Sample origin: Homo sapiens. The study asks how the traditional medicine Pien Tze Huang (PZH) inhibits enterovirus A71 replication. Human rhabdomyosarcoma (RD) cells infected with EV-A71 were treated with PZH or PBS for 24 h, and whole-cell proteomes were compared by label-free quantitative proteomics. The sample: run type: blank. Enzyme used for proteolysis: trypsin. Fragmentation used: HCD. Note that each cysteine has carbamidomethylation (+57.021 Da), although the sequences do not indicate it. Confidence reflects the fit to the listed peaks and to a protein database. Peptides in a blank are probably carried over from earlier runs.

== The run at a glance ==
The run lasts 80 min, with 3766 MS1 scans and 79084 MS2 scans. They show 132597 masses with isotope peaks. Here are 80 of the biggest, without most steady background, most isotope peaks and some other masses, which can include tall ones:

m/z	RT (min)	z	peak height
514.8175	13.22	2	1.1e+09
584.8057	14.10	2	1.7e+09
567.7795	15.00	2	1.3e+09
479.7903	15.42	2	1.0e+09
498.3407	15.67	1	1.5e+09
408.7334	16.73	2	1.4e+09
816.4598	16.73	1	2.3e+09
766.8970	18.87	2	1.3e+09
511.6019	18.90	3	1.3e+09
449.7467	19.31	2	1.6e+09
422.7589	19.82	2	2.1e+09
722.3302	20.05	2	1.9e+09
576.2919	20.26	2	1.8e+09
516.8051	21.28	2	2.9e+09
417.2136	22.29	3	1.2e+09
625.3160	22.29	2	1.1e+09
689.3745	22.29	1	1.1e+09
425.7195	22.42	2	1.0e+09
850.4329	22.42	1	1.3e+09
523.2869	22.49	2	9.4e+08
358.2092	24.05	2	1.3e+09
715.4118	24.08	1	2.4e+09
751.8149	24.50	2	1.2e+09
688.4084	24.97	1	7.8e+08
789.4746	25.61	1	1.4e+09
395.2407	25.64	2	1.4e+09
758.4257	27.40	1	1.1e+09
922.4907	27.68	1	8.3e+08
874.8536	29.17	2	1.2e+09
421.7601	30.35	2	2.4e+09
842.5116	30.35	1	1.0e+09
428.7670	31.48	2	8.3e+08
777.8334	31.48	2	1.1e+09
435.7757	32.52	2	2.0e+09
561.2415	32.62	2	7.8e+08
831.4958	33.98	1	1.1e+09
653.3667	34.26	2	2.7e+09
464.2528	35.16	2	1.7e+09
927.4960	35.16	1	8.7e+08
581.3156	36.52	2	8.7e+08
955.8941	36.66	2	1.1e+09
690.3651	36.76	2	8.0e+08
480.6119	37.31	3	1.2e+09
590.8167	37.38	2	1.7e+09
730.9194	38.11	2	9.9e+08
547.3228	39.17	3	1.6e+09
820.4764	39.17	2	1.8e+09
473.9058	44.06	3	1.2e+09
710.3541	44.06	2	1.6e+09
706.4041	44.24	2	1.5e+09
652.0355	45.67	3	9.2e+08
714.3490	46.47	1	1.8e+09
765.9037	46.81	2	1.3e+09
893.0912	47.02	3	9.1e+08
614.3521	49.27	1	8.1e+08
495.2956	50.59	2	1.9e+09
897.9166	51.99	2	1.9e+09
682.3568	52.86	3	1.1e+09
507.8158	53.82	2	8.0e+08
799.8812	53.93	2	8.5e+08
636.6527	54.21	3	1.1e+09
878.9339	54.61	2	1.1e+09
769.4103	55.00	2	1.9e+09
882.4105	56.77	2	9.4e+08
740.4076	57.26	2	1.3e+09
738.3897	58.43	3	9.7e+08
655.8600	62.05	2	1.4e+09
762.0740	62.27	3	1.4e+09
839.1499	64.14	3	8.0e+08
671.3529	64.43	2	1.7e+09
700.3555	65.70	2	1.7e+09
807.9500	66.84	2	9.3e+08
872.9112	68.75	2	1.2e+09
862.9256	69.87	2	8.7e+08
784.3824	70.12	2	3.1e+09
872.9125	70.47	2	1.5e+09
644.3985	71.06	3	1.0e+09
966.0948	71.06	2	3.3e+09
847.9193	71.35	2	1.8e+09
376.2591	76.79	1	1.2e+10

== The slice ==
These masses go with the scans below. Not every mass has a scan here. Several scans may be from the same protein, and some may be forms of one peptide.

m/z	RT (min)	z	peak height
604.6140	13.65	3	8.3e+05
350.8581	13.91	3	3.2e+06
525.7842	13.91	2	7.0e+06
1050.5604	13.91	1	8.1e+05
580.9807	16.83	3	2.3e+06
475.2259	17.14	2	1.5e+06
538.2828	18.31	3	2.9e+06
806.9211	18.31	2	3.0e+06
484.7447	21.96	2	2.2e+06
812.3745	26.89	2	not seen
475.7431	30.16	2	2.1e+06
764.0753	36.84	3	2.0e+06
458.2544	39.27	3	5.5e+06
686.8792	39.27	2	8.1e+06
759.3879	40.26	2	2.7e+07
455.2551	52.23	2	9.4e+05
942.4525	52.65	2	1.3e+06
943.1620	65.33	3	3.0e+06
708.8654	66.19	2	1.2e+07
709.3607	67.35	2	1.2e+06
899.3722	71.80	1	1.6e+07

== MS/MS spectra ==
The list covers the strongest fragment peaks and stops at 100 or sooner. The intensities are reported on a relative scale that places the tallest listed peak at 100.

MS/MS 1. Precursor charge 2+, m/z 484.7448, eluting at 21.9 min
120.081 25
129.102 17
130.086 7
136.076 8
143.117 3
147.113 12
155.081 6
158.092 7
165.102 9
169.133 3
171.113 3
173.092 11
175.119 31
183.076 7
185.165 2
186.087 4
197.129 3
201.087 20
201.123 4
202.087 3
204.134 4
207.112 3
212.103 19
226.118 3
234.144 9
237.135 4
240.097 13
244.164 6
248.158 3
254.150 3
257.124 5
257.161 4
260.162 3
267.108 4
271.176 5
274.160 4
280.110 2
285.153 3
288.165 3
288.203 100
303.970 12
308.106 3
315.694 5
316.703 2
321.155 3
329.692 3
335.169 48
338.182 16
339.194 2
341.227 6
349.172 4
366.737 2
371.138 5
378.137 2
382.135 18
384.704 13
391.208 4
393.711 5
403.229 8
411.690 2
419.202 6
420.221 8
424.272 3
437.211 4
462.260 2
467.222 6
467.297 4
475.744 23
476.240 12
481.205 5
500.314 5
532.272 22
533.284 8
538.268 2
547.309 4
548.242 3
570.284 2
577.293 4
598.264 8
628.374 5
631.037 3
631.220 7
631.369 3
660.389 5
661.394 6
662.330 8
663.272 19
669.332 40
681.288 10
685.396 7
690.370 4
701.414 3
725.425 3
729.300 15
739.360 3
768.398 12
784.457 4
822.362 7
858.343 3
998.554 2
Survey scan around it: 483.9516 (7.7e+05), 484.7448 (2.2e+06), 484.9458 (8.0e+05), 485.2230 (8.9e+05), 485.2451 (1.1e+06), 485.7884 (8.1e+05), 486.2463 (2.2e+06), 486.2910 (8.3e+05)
Peak assignments: internal AV-CO = 143.117 | y1-NH3 = 158.092 | internal AV = 171.113 | a2 = 173.092 | y1 = 175.119 | b2-H2O = 183.076 | b2 = 201.087 | internal VH = 237.135 | internal HE = 267.108 | y2-NH3 = 271.176 | y2 = 288.203 | y5++ = 335.169 | internal HED = 382.135 | y6++ = 384.704 | y3 = 403.229 | b4-H2O = 419.202 | y7++ = 420.221 | b4 = 437.211 | internal VHED = 481.205 | y4 = 532.272 | b5-H2O = 548.242 | b6-H2O = 663.272 | y5 = 669.332 | b6 = 681.288 | y6 = 768.398
ID: EAVHEDIR
Estimated probability: 99%
Other possibilities: -
Protein: Thymidylate kinase (DTYMK, P23919)

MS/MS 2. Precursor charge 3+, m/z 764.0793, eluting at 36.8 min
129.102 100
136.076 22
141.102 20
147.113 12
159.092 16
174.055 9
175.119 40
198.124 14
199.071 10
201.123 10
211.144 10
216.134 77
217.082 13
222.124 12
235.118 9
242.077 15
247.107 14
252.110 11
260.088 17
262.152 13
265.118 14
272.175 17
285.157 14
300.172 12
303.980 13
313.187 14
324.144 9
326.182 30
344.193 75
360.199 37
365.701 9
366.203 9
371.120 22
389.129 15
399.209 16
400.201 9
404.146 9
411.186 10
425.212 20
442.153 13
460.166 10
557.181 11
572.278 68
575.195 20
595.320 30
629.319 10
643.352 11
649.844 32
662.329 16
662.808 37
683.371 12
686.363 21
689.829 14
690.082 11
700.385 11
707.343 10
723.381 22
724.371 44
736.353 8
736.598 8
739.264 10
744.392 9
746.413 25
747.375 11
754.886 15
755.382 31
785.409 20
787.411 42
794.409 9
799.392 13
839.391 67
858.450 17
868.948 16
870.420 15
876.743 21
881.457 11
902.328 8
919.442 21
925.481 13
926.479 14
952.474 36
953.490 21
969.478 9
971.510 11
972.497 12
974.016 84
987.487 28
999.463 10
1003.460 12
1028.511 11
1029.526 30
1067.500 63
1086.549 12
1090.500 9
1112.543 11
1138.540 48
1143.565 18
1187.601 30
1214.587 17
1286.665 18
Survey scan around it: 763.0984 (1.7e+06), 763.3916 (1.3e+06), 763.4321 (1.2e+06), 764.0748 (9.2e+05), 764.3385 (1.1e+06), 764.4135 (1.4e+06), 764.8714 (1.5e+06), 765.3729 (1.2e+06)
Peak assignments: imm Y = 136.076 | y1 = 175.119 | b2-H2O = 198.124 | b2 = 216.134 | internal SKP = 313.187 | b3-H2O = 326.182 | b3 = 344.193 | y3 = 360.199 | y5 = 572.278 | b12-H2O++ = 643.352 | y6 = 700.385 | y7 = 787.411 | y8 = 858.450 | y16++ = 868.948 | y17++ = 925.481 | y9-H2O = 969.478 | y18++ = 974.016 | y9 = 987.487 | y19-NH3++ = 1029.526 | y10 = 1086.549 | y11 = 1187.601 | y12 = 1286.665
ID: SKQPLYSSIVTVEASKPN[Deamidated]GQR
Estimated probability: 98%
Other possibilities: -
Protein: Protocadherin-7 (PCDH7, O60245)

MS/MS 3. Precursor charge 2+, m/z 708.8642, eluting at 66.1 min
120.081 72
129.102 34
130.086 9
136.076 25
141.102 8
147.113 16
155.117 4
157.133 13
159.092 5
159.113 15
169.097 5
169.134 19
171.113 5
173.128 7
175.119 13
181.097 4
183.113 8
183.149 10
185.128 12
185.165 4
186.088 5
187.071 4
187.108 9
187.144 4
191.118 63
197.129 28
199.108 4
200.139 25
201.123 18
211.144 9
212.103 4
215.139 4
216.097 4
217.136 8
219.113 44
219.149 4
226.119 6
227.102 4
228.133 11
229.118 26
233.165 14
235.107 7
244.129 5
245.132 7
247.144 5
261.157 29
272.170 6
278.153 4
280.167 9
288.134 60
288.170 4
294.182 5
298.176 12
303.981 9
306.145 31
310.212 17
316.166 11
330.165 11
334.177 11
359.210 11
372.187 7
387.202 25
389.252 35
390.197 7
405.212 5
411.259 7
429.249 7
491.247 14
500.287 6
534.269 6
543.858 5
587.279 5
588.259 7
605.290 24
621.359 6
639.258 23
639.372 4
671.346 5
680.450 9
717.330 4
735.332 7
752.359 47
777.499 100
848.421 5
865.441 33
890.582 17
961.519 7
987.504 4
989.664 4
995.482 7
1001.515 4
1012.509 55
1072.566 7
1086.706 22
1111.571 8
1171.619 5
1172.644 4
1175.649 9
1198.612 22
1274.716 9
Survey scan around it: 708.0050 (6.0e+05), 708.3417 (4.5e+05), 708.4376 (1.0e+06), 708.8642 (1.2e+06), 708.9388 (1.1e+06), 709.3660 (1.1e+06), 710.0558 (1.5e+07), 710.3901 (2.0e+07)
Peak assignments: imm F = 120.081 | y1-H2O = 129.102 | y1-NH3 = 130.086 | y1 = 147.113 | internal SV-CO = 159.113 | internal SV-H2O = 169.097 | internal SV = 187.108 | a2 = 191.118 | internal NT = 216.097 | b2 = 219.113 | internal VF-CO = 219.149 | internal FS = 235.107 | y2-NH3 = 244.129 | internal VF = 247.144 | y2 = 261.157 | a3 = 278.153 | b3-H2O = 288.134 | b3 = 306.145 | internal FSV-H2O = 316.166 | internal FSV = 334.177 | y3-H2O = 372.187 | b4-H2O = 387.202 | y3 = 390.197 | b4 = 405.212 | y4 = 491.247 | b5-H2O = 534.269 | y5-H2O = 587.279 | y5-NH3 = 588.259 | y5 = 605.290 | y6-NH3 = 735.332 | y6 = 752.359 | y7-NH3 = 848.421 | y7 = 865.441 | y8-NH3 = 995.482 | y8 = 1012.509 | y9 = 1111.571 | y10 = 1198.612
ID: AFSVFLFNTENK
Estimated probability: 99%
Other possibilities: -
Protein: Isopentenyl-diphosphate Delta-isomerase 1 (IDI1, Q13907)

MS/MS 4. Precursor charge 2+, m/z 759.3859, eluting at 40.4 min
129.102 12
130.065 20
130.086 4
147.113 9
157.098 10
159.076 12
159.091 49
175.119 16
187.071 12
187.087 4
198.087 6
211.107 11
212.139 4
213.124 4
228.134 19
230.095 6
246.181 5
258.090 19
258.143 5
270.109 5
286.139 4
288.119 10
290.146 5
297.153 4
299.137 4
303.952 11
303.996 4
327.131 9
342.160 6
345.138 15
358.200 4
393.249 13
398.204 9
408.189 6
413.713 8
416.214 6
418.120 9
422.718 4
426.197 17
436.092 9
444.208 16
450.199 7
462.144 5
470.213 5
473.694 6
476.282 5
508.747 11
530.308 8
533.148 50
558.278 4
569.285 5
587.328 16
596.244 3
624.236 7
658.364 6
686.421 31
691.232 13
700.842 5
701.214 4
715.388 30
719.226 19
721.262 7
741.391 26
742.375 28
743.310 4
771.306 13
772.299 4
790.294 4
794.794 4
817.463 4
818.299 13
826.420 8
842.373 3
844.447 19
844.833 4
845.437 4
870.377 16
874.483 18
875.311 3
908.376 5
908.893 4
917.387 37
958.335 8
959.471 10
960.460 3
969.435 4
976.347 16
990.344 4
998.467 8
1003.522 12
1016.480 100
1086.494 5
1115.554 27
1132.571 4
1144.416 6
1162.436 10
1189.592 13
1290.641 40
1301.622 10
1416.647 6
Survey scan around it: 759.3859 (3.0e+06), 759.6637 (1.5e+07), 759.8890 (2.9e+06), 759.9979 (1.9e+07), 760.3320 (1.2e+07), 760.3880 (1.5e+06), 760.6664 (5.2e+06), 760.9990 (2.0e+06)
Peak assignments: y1 = 175.119 | b2-NH3 = 211.107 | b2 = 228.134 | y4 = 476.282 | y10-NH3++ = 558.278 | y6 = 686.421 | y13-H2O++ = 700.842 | y7 = 817.463 | y8 = 874.483 | y9 = 1003.522 | y10-NH3 = 1115.554 | y10 = 1132.571 | y11 = 1189.592 | y12 = 1290.641
ID: VQTGEEGMPLSTIR
Estimated probability: 99%
Other possibilities: -
Protein: Cyclin-dependent kinase 6 (CDK6, Q00534)
Looks chimeric with: VGTGEPCCDWVGDEGAGHFVK [z=3] - y1 = 147.113 | b2 = 157.098 | y2 = 246.181 | y3 = 393.249 | b5 = 444.208 | y4 = 530.308 | y5 = 587.328 | y6 = 658.364 | y7 = 715.388 | b9 = 976.347 | y10 = 1016.480 | b10 = 1162.436 | y12 = 1301.622

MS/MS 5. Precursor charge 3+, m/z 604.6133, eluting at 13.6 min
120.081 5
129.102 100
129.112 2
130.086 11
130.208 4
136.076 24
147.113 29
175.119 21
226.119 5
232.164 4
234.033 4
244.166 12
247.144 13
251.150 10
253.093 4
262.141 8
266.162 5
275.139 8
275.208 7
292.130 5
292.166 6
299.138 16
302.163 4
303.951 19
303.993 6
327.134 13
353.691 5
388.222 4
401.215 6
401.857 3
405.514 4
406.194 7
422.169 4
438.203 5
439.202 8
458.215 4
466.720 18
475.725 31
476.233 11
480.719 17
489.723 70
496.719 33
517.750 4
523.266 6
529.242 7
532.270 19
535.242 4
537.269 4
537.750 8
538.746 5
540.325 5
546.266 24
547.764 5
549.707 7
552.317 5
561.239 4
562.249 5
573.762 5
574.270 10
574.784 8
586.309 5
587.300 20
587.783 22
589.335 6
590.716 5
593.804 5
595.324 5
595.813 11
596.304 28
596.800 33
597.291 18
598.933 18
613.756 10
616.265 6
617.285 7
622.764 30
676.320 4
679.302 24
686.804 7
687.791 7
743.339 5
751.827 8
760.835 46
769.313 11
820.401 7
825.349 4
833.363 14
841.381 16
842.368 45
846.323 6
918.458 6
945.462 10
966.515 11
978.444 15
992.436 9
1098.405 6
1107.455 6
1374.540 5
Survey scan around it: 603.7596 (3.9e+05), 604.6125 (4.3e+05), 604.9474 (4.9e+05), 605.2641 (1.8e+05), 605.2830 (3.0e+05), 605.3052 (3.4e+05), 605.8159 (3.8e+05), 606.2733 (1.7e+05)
Peak assignments: y1-H2O = 129.102 | imm R = 129.112 | y1-NH3 = 130.086 | imm Y = 136.076 | y1 = 147.113 | y2 = 262.141 | b2-NH3 = 275.139 | b2 = 292.166 | y4 = 406.194 | b3-NH3 = 438.203 | y8++ = 439.202 | y9++ = 496.719 | internal YLHD = 529.242 | y5 = 535.242 | b8-H2O++ = 537.269 | b8-NH3++ = 537.750 | b8++ = 546.266 | prec-NH3+++ = 598.933 | y11-H2O++ = 613.756 | y11++ = 622.764 | y12++ = 679.302 | y13-H2O++ = 751.827 | y13++ = 760.835 | b6 = 820.401 | b14++ = 833.363 | y14++ = 842.368 | y9 = 992.436 | y10 = 1107.455
ID: KYYLHDDREGEGSDK
Estimated probability: 99%
Other possibilities: -
Protein: Thyroid hormone receptor-associated protein 3 (THRAP3, Q9Y2W1)

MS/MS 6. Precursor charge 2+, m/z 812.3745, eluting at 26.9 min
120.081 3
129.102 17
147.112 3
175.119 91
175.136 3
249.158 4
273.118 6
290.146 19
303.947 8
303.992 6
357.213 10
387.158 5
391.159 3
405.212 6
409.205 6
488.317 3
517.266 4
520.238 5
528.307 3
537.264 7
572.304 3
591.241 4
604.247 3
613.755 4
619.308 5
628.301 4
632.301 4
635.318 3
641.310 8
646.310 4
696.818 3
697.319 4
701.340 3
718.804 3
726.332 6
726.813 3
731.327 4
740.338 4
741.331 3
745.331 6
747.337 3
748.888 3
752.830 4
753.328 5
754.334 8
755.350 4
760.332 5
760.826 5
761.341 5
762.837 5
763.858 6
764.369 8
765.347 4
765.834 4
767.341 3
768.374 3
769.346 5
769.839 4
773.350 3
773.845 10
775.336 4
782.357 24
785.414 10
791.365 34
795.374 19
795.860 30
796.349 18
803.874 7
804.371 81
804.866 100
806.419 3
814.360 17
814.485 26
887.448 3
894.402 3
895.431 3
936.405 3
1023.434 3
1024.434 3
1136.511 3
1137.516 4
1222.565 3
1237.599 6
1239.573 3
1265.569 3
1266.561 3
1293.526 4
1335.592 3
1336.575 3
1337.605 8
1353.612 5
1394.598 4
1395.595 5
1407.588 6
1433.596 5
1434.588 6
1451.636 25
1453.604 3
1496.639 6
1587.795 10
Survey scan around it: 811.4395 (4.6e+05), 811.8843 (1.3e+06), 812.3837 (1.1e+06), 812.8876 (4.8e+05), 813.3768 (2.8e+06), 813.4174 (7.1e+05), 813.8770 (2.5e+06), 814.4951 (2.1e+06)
Peak assignments: nothing assigned
ID: no confident match

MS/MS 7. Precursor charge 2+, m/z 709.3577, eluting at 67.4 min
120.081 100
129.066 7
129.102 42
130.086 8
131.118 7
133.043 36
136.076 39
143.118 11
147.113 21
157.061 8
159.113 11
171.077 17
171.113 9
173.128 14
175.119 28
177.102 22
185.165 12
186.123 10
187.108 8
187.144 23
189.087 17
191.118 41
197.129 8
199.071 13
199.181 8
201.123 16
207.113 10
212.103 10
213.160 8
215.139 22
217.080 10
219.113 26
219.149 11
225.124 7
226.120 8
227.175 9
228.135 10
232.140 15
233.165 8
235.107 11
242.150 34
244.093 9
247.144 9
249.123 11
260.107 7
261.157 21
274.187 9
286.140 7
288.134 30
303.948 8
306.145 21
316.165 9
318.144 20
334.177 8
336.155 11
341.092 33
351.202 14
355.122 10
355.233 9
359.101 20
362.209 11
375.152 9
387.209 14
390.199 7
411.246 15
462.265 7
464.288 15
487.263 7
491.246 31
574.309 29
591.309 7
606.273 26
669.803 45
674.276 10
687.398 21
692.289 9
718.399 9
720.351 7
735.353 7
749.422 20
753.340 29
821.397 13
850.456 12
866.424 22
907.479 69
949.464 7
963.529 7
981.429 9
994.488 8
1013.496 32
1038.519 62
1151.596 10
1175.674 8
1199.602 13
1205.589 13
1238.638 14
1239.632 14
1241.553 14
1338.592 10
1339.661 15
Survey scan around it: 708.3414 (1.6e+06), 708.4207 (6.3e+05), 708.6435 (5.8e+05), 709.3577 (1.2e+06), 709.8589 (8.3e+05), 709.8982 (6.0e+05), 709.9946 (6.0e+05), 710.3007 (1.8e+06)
Compared with scan 3, the neutral mass is about 0.99 Da heavier. Recurring here: that scan's b2, b3, y1, y2, y3 and y4. Moved by the same mass: that scan's y5 to 606.273, y6 to 753.340, y7 to 866.424, y8 to 1013.496, y10 to 1199.602.
Peak assignments: imm F = 120.081 | y1-H2O = 129.102 | y1-NH3 = 130.086 | y1 = 147.113 | a2 = 191.118 | b2 = 219.113 | y2 = 261.157 | b3-H2O = 288.134 | b3 = 306.145 | internal FSV-H2O = 316.165 | internal FSV = 334.177 | y3 = 390.199 | y4 = 491.246 | y5 = 606.273 | y6 = 753.340 | y7 = 866.424 | y8 = 1013.496 | y10 = 1199.602
ID: AFSVFLFN[Deamidated]TENK
Estimated probability: 99%
Other possibilities: -
Protein: Isopentenyl-diphosphate Delta-isomerase 1 (IDI1, Q13907)

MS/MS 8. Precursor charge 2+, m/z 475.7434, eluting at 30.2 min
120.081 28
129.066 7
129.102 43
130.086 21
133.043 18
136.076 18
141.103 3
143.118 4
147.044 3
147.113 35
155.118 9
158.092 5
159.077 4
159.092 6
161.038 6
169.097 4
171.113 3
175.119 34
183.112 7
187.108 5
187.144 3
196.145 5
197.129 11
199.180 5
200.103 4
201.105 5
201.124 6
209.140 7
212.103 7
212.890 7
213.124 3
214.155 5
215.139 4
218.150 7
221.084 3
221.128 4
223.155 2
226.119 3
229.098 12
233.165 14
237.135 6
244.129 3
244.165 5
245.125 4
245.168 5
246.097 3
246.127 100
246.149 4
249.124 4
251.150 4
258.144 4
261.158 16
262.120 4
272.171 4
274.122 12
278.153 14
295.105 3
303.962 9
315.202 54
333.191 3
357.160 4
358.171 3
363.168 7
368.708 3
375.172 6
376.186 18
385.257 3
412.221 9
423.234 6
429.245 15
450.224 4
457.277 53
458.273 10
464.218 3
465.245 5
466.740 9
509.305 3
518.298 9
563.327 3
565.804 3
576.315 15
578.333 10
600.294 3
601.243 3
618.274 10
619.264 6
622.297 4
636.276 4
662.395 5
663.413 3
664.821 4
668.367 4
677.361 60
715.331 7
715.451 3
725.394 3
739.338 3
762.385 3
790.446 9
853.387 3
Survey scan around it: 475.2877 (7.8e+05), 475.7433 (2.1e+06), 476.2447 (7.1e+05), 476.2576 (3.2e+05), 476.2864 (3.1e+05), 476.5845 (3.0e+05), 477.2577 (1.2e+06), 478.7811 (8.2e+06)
Peak assignments: imm F = 120.081 | y1-H2O = 129.102 | y1-NH3 = 130.086 | a1 = 133.043 | internal PA-CO = 141.103 | y1 = 147.113 | internal PA = 169.097 | internal LT-CO = 187.144 | internal LT-H2O = 197.129 | y2-NH3 = 201.124 | internal NP = 212.103 | internal LT = 215.139 | y2 = 218.150 | internal TF-CO = 221.128 | a2 = 246.127 | internal TF = 249.124 | internal FN = 262.120 | b2 = 274.122 | y3 = 315.202 | b3-H2O = 357.160 | internal TFN = 363.168 | b3 = 375.172 | y4-NH3 = 412.221 | y4 = 429.245 | prec-H2O++ = 466.740 | y5 = 576.315 | b5-H2O = 618.274 | b5 = 636.276 | y6 = 677.361 | y7 = 790.446
ID: CLTFNPAK
Estimated probability: 99%
Other possibilities: -
Protein: Cyclin-dependent kinase 6 (CDK6, Q00534)

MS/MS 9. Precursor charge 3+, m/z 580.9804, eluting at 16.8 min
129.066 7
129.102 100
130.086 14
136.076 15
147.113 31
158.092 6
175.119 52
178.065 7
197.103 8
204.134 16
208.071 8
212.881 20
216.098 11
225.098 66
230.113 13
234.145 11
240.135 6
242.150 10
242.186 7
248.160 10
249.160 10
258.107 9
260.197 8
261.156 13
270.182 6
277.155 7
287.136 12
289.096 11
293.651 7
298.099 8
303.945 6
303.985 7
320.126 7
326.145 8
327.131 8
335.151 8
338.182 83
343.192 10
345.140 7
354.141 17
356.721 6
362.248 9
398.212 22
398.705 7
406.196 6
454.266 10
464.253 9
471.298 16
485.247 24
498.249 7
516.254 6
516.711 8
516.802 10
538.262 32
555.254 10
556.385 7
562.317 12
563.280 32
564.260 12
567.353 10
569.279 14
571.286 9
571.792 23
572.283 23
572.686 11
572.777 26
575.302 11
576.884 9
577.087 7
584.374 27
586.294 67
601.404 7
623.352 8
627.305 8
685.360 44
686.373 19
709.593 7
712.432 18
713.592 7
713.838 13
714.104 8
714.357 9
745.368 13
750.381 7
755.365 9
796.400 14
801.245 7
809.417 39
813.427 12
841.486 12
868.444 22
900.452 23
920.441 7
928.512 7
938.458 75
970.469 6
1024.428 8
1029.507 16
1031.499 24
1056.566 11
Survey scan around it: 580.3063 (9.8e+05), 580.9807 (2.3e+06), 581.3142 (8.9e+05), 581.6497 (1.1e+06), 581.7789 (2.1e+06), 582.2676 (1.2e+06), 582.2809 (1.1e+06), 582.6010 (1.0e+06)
Peak assignments: y1-H2O = 129.102 | y1-NH3 = 130.086 | y1 = 147.113 | b2 = 242.186 | y2 = 261.156 | y5++ = 293.651 | internal TSH = 326.145 | internal QES-H2O = 327.131 | internal QES = 345.140 | b6++ = 356.721 | y3 = 398.212 | y7-NH3++ = 398.705 | b4-NH3 = 454.266 | b4 = 471.298 | y4 = 485.247 | a5 = 556.385 | b5-NH3 = 567.353 | prec-NH3+++ = 575.302 | b5 = 584.374 | y5 = 586.294 | y11-NH3++ = 627.305 | y6 = 685.360 | b6 = 712.432 | y13++ = 750.381 | y7-NH3 = 796.400 | y7 = 813.427 | b7 = 841.486 | y8 = 900.452 | b8 = 928.512 | y9 = 1029.507 | b9 = 1056.566
ID: KLTQIQESQVTSHNK
Estimated probability: 99%
Other possibilities: -
Protein: RNA polymerase-associated protein RTF1 homolog (RTF1, Q92541)
Looks chimeric with: SHEGETAYIR [z=2] - y1 = 175.119 | b2 = 225.098 | b3 = 354.141 | y5 = 623.352 | y7 = 809.417 | y8 = 938.458

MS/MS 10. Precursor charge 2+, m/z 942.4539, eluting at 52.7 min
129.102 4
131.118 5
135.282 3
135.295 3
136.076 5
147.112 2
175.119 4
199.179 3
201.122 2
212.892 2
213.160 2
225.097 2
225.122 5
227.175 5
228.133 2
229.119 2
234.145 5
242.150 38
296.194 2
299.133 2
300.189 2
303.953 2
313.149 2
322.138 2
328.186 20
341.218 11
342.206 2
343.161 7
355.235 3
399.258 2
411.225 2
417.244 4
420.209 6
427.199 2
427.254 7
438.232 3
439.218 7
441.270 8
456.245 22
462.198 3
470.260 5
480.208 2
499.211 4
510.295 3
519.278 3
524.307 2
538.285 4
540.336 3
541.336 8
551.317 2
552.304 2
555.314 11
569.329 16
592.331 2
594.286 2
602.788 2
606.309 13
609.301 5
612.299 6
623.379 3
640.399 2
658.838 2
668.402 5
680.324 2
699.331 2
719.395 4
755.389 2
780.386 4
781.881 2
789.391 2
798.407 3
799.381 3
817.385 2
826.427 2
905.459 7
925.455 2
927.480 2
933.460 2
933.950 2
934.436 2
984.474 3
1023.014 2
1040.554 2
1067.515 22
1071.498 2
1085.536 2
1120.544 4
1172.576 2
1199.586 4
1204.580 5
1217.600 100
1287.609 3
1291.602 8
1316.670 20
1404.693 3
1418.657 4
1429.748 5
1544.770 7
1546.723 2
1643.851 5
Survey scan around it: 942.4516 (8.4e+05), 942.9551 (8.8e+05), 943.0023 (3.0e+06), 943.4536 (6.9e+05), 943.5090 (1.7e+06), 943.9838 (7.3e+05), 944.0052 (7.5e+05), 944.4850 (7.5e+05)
Peak assignments: imm Y = 136.076 | y1 = 175.119 | b3 = 322.138 | y3 = 417.244 | b5-H2O = 462.198 | b5 = 480.208 | y9++ = 602.788 | b7 = 680.324 | y13++ = 781.881 | y6-H2O = 789.391 | b8-H2O = 799.381 | b8 = 817.385 | y8 = 1067.515 | y9 = 1204.580 | y10 = 1291.602 | y11 = 1404.693
ID: SAYSALSHPYFQDLER
Estimated probability: 85%
Other possibilities: none of these (confidence 15%)
Protein: Cyclin-dependent kinase 6 (CDK6, Q00534)

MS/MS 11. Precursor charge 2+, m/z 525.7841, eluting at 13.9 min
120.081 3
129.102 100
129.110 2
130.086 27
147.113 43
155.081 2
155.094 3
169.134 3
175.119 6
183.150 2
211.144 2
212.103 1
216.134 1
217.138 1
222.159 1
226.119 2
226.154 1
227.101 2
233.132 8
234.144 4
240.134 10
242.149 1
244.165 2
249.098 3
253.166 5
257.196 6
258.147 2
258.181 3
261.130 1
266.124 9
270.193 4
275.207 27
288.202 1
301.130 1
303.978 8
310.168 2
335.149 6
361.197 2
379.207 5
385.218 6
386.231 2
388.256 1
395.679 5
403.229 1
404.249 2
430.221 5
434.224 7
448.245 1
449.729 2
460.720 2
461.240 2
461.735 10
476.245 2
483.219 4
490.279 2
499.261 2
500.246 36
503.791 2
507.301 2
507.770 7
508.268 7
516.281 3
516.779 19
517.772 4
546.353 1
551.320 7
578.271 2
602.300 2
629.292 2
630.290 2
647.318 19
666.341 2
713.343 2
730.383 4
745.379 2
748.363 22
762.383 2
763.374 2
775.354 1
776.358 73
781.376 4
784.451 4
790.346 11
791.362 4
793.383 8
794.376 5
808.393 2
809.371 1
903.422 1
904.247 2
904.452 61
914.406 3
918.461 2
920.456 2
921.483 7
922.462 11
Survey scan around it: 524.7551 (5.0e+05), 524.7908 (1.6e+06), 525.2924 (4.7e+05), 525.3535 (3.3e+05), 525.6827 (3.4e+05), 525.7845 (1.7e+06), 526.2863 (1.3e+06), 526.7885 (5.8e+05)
Peak assignments: imm F = 120.081 | y1-H2O = 129.102 | y1-NH3 = 130.086 | y1 = 147.113 | internal EK-H2O = 240.134 | b2-NH3 = 253.166 | y2-H2O = 257.196 | internal EK = 258.147 | y2-NH3 = 258.181 | b2 = 270.193 | y2 = 275.207 | b3 = 385.218 | y3 = 404.249 | b4-NH3 = 483.219 | b4 = 500.246 | prec-H2O++ = 516.779 | y4 = 551.320 | b5-NH3 = 630.290 | b5 = 647.318 | y5 = 666.341 | a6 = 748.363 | b6 = 776.358 | y6 = 781.376 | b7 = 904.452
ID: LRDDFEKK
Estimated probability: 99%
Other possibilities: -
Protein: Thyroid hormone receptor-associated protein 3 (THRAP3, Q9Y2W1)

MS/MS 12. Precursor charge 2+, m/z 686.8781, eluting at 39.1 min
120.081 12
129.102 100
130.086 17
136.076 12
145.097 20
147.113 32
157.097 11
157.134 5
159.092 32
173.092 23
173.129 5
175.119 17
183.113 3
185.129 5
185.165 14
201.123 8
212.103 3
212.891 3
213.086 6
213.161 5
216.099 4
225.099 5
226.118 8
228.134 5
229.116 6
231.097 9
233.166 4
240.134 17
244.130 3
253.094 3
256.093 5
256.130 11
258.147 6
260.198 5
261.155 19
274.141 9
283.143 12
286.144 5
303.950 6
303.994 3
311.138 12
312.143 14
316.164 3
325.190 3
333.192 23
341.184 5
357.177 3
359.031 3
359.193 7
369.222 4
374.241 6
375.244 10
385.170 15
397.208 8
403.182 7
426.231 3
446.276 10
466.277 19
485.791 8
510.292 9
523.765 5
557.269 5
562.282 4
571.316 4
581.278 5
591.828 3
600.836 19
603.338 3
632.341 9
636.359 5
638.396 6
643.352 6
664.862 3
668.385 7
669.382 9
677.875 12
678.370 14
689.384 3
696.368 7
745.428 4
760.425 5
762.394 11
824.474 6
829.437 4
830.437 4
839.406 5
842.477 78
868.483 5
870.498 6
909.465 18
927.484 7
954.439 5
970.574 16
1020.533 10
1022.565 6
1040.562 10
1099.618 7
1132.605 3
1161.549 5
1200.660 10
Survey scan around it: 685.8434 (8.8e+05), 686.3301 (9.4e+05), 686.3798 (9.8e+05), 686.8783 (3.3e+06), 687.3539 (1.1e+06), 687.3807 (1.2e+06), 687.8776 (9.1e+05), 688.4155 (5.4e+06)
Peak assignments: y1-H2O = 129.102 | y1-NH3 = 130.086 | a2 = 145.097 | y1 = 147.113 | imm W = 159.092 | b2 = 173.092 | internal TE-H2O = 213.086 | internal TE = 231.097 | internal EK-H2O = 240.134 | b3-H2O = 256.130 | internal EK = 258.147 | b3 = 274.141 | y2-NH3 = 316.164 | y2 = 333.192 | internal TEK-H2O = 341.184 | internal TEK = 359.193 | b4-H2O = 385.170 | internal PLGE = 397.208 | b4 = 403.182 | y3 = 446.276 | y8++ = 485.791 | internal PLGEL = 510.292 | y10-H2O++ = 591.828 | y10++ = 600.836 | y5 = 632.341 | y11++ = 636.359 | prec-H2O++ = 677.875 | prec-NH3++ = 678.370 | internal PLGELW = 696.368 | y6 = 745.428 | y7-H2O = 824.474 | y7 = 842.477 | b9-H2O = 909.465 | b9 = 927.484 | y8 = 970.574 | b10-H2O = 1022.565 | b10 = 1040.562 | y9 = 1099.618 | y10 = 1200.660
ID: TATEKPLGELWK
Estimated probability: 99%
Other possibilities: -
Protein: Thymidylate kinase (DTYMK, P23919)

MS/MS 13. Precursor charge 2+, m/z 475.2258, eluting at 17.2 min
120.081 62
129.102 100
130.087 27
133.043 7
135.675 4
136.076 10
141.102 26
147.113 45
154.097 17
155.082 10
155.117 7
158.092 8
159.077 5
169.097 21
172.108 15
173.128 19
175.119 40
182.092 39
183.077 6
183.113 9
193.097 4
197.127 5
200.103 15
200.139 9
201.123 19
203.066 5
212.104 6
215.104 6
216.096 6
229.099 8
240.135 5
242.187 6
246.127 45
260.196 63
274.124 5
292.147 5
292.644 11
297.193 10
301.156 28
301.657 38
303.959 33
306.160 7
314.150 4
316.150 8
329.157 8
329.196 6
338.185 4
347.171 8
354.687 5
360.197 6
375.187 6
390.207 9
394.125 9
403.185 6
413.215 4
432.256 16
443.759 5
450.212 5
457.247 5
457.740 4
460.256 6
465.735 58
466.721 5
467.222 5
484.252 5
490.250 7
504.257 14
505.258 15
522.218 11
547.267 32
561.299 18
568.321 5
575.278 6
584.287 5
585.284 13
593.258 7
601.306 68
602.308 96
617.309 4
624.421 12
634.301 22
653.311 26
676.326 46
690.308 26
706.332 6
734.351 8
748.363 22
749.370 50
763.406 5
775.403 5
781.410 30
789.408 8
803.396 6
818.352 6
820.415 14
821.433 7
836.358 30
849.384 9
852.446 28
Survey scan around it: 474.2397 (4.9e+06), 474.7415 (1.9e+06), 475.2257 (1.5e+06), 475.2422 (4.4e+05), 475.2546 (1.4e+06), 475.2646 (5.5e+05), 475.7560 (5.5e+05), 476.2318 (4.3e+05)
Peak assignments: y1-NH3 = 158.092 | a2 = 173.128 | y1 = 175.119 | b2-H2O = 183.113 | b2 = 201.123 | b3 = 316.150 | a4 = 375.187 | b4 = 403.185 | y4 = 450.212 | y5 = 547.267 | y6 = 634.301 | y8-H2O = 818.352 | y8 = 836.358
ID: LSDSPSMGR
Estimated probability: 90%
Other possibilities: -
Protein: Protocadherin-7 (PCDH7, O60245)

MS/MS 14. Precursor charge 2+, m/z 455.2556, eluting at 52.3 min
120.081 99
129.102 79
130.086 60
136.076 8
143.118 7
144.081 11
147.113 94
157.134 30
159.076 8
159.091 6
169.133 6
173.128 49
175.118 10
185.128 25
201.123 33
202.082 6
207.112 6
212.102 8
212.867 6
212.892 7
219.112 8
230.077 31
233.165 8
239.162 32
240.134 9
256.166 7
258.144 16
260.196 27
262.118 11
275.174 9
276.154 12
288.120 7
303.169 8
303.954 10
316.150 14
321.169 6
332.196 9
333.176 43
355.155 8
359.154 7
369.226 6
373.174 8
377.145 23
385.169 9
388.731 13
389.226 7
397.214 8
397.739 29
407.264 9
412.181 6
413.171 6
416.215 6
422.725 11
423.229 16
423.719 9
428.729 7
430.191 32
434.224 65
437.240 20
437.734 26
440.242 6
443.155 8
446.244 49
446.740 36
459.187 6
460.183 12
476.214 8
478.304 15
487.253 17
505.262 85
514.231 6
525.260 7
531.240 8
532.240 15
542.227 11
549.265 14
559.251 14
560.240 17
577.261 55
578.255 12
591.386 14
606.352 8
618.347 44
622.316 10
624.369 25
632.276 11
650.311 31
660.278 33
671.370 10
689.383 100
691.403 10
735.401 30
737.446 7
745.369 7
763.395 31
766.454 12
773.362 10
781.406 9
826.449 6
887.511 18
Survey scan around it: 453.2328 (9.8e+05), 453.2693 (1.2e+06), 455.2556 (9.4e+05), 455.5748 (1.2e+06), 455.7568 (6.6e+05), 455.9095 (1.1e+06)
Peak assignments: y1-H2O = 129.102 | y1-NH3 = 130.086 | imm Y = 136.076 | y1 = 147.113 | y2 = 260.196 | internal QET = 359.154 | prec-H2O++ = 446.244 | prec-NH3++ = 446.740 | b4-NH3 = 532.240 | b4 = 549.265 | y5 = 618.347 | a5 = 622.316 | b5 = 650.311 | a6 = 735.401 | b6 = 763.395 | y6 = 781.406
ID: KYQETLK
Estimated probability: 95%
Other possibilities: -
Protein: Inhibitor of growth protein 2 (ING2, Q9H160) (or a close relative)

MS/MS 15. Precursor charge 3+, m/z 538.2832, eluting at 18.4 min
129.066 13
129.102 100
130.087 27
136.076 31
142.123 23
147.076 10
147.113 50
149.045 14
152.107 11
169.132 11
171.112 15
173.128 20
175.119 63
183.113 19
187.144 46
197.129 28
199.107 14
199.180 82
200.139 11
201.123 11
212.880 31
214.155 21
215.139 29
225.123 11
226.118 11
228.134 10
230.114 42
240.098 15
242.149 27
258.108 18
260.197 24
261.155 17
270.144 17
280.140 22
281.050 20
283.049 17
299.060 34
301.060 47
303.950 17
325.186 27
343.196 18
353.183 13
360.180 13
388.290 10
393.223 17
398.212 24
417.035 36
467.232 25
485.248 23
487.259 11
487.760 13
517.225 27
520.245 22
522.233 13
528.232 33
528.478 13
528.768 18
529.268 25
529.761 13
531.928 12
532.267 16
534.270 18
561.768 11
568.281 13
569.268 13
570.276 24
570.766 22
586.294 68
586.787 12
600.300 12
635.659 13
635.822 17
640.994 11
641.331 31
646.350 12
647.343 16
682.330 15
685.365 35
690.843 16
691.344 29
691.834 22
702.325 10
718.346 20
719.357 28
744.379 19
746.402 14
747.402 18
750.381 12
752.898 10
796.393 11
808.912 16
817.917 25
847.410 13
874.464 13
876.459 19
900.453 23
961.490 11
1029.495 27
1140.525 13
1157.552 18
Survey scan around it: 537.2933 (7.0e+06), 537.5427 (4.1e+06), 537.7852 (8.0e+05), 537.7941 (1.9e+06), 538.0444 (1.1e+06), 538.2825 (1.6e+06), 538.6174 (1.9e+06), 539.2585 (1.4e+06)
Relative to scan 9, the neutral mass is about 128.09 Da lighter. The peaks in common include that scan's y2, y3, y4, y5, y6, y8, y9 and y13++.
Peak assignments: y1-H2O = 129.102 | y1-NH3 = 130.087 | y1 = 147.113 | a2 = 187.144 | b2-H2O = 197.129 | b2 = 215.139 | y2 = 261.155 | b3-H2O = 325.186 | b3 = 343.196 | y3 = 398.212 | y4-H2O = 467.232 | y4 = 485.248 | y5-H2O = 568.281 | y5-NH3 = 569.268 | y10-H2O++ = 570.276 | y10-NH3++ = 570.766 | y5 = 586.294 | y11++ = 635.822 | y6 = 685.365 | y12-H2O++ = 690.843 | y12-NH3++ = 691.344 | y13++ = 750.381 | y7-NH3 = 796.393 | y8 = 900.453 | y9 = 1029.495 | y10-NH3 = 1140.525 | y10 = 1157.552
ID: LTQIQESQVTSHNK
Estimated probability: 99%
Other possibilities: -
Protein: RNA polymerase-associated protein RTF1 homolog (RTF1, Q92541)

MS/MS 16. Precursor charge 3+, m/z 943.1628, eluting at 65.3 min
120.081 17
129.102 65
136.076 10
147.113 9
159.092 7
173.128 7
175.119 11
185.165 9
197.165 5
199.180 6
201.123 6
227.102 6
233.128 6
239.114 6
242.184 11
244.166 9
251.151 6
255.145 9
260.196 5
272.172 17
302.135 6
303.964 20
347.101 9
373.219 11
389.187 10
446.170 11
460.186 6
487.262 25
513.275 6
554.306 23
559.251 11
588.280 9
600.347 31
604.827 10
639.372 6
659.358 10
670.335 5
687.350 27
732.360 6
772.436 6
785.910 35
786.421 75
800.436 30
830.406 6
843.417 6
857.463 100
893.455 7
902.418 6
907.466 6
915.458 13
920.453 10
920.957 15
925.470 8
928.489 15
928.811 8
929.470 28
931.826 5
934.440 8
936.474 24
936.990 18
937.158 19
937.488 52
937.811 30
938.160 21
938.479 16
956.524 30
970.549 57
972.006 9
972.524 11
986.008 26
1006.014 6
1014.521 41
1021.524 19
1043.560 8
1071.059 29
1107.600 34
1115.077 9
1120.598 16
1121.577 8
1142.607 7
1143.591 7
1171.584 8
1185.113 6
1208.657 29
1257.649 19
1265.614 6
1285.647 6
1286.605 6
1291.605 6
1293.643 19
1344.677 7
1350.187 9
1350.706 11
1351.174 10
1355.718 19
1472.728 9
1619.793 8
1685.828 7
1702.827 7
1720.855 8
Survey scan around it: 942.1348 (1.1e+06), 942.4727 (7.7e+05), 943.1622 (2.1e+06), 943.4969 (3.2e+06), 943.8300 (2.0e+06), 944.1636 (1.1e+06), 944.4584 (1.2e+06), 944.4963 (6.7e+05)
Peak assignments: imm F = 120.081 | imm W = 159.092 | y1 = 175.119 | internal TH = 239.114 | b2 = 242.184 | internal HL = 251.151 | y2-NH3 = 255.145 | y2 = 272.172 | internal SVD = 302.135 | internal GCE = 347.101 | y3 = 373.219 | internal GCEV = 446.170 | internal LGCE = 460.186 | y4 = 487.262 | b10-H2O++ = 513.275 | y9++ = 554.306 | b5 = 588.280 | y5 = 600.347 | y10++ = 604.827 | a6 = 659.358 | b6-NH3 = 670.335 | b6 = 687.350 | a7 = 772.436 | y13++ = 785.910 | y6 = 786.421 | b7 = 800.436 | y14++ = 843.417 | b8 = 857.463 | b17-H2O++ = 920.453 | b17-NH3++ = 920.957 | b17++ = 929.470 | y16++ = 936.474 | prec-H2O+++ = 937.158 | prec-NH3+++ = 937.488 | b9 = 956.524 | y8 = 970.549 | b18++ = 986.008 | y18-NH3++ = 1006.014 | y18++ = 1014.521 | b19++ = 1021.524 | b10 = 1043.560 | y19++ = 1071.059 | y9 = 1107.600 | y20++ = 1120.598 | b11 = 1142.607 | y21++ = 1185.113 | y10 = 1208.657 | b12 = 1257.649 | y23++ = 1293.643 | b13 = 1344.677 | y24++ = 1350.187 | y11 = 1355.718 | b14 = 1472.728 | b15 = 1619.793 | y14 = 1685.828 | b16-H2O = 1702.827 | b16 = 1720.855
ID: KLGCEVLGVSVDSQFTHLAWINTPR
Estimated probability: 99%
Other possibilities: -
Protein: Peroxiredoxin-2 (PRDX2, P32119)

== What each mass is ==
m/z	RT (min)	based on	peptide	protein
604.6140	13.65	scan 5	KYYLHDDREGEGSDK	THRAP3
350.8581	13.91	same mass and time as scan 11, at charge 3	LRDDFEKK	THRAP3
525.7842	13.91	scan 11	LRDDFEKK	THRAP3
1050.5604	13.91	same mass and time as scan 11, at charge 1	LRDDFEKK	THRAP3
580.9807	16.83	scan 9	KLTQIQESQVTSHNK	RTF1
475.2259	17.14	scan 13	LSDSPSMGR	PCDH7
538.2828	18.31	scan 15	LTQIQESQVTSHNK	RTF1
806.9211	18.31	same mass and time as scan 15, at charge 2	LTQIQESQVTSHNK	RTF1
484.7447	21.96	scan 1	EAVHEDIR	DTYMK
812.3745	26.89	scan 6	unknown	-
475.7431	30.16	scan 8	CLTFNPAK	CDK6
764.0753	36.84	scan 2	SKQPLYSSIVTVEASKPN[Deamidated]GQR	PCDH7
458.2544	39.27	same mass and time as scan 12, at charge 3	TATEKPLGELWK	DTYMK
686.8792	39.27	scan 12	TATEKPLGELWK	DTYMK
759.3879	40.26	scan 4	VQTGEEGMPLSTIR	CDK6
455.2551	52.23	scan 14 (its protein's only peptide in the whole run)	KYQETLK	ING2 (or a close relative) (rests on one peptide)
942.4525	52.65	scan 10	SAYSALSHPYFQDLER	CDK6
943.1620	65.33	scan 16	KLGCEVLGVSVDSQFTHLAWINTPR	PRDX2
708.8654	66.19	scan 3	AFSVFLFNTENK	IDI1
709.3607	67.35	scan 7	AFSVFLFN[Deamidated]TENK	IDI1
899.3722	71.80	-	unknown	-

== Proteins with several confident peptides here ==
- Scans 1 and 12: 2 peptides of Thymidylate kinase (DTYMK, P23919). These scans cover residues 185-192 and 201-212 of its 212 residues.
- Scans 2 and 13: 2 peptides of Protocadherin-7 (PCDH7, O60245). These scans cover residues 943-963 and 971-979 of its 1069 residues.
- Scans 4, 8 and 10: 3 peptides of Cyclin-dependent kinase 6 (CDK6, Q00534). These scans cover residues 47-60, 280-287 and 290-305 of its 326 residues.
- Scans 5 and 11: 2 peptides of Thyroid hormone receptor-associated protein 3 (THRAP3, Q9Y2W1). These scans cover residues 414-421 and 879-893 of its 955 residues.
- Scans 9 and 15: 2 peptides of RNA polymerase-associated protein RTF1 homolog (RTF1, Q92541). These scans cover residues 251-265 of its 710 residues.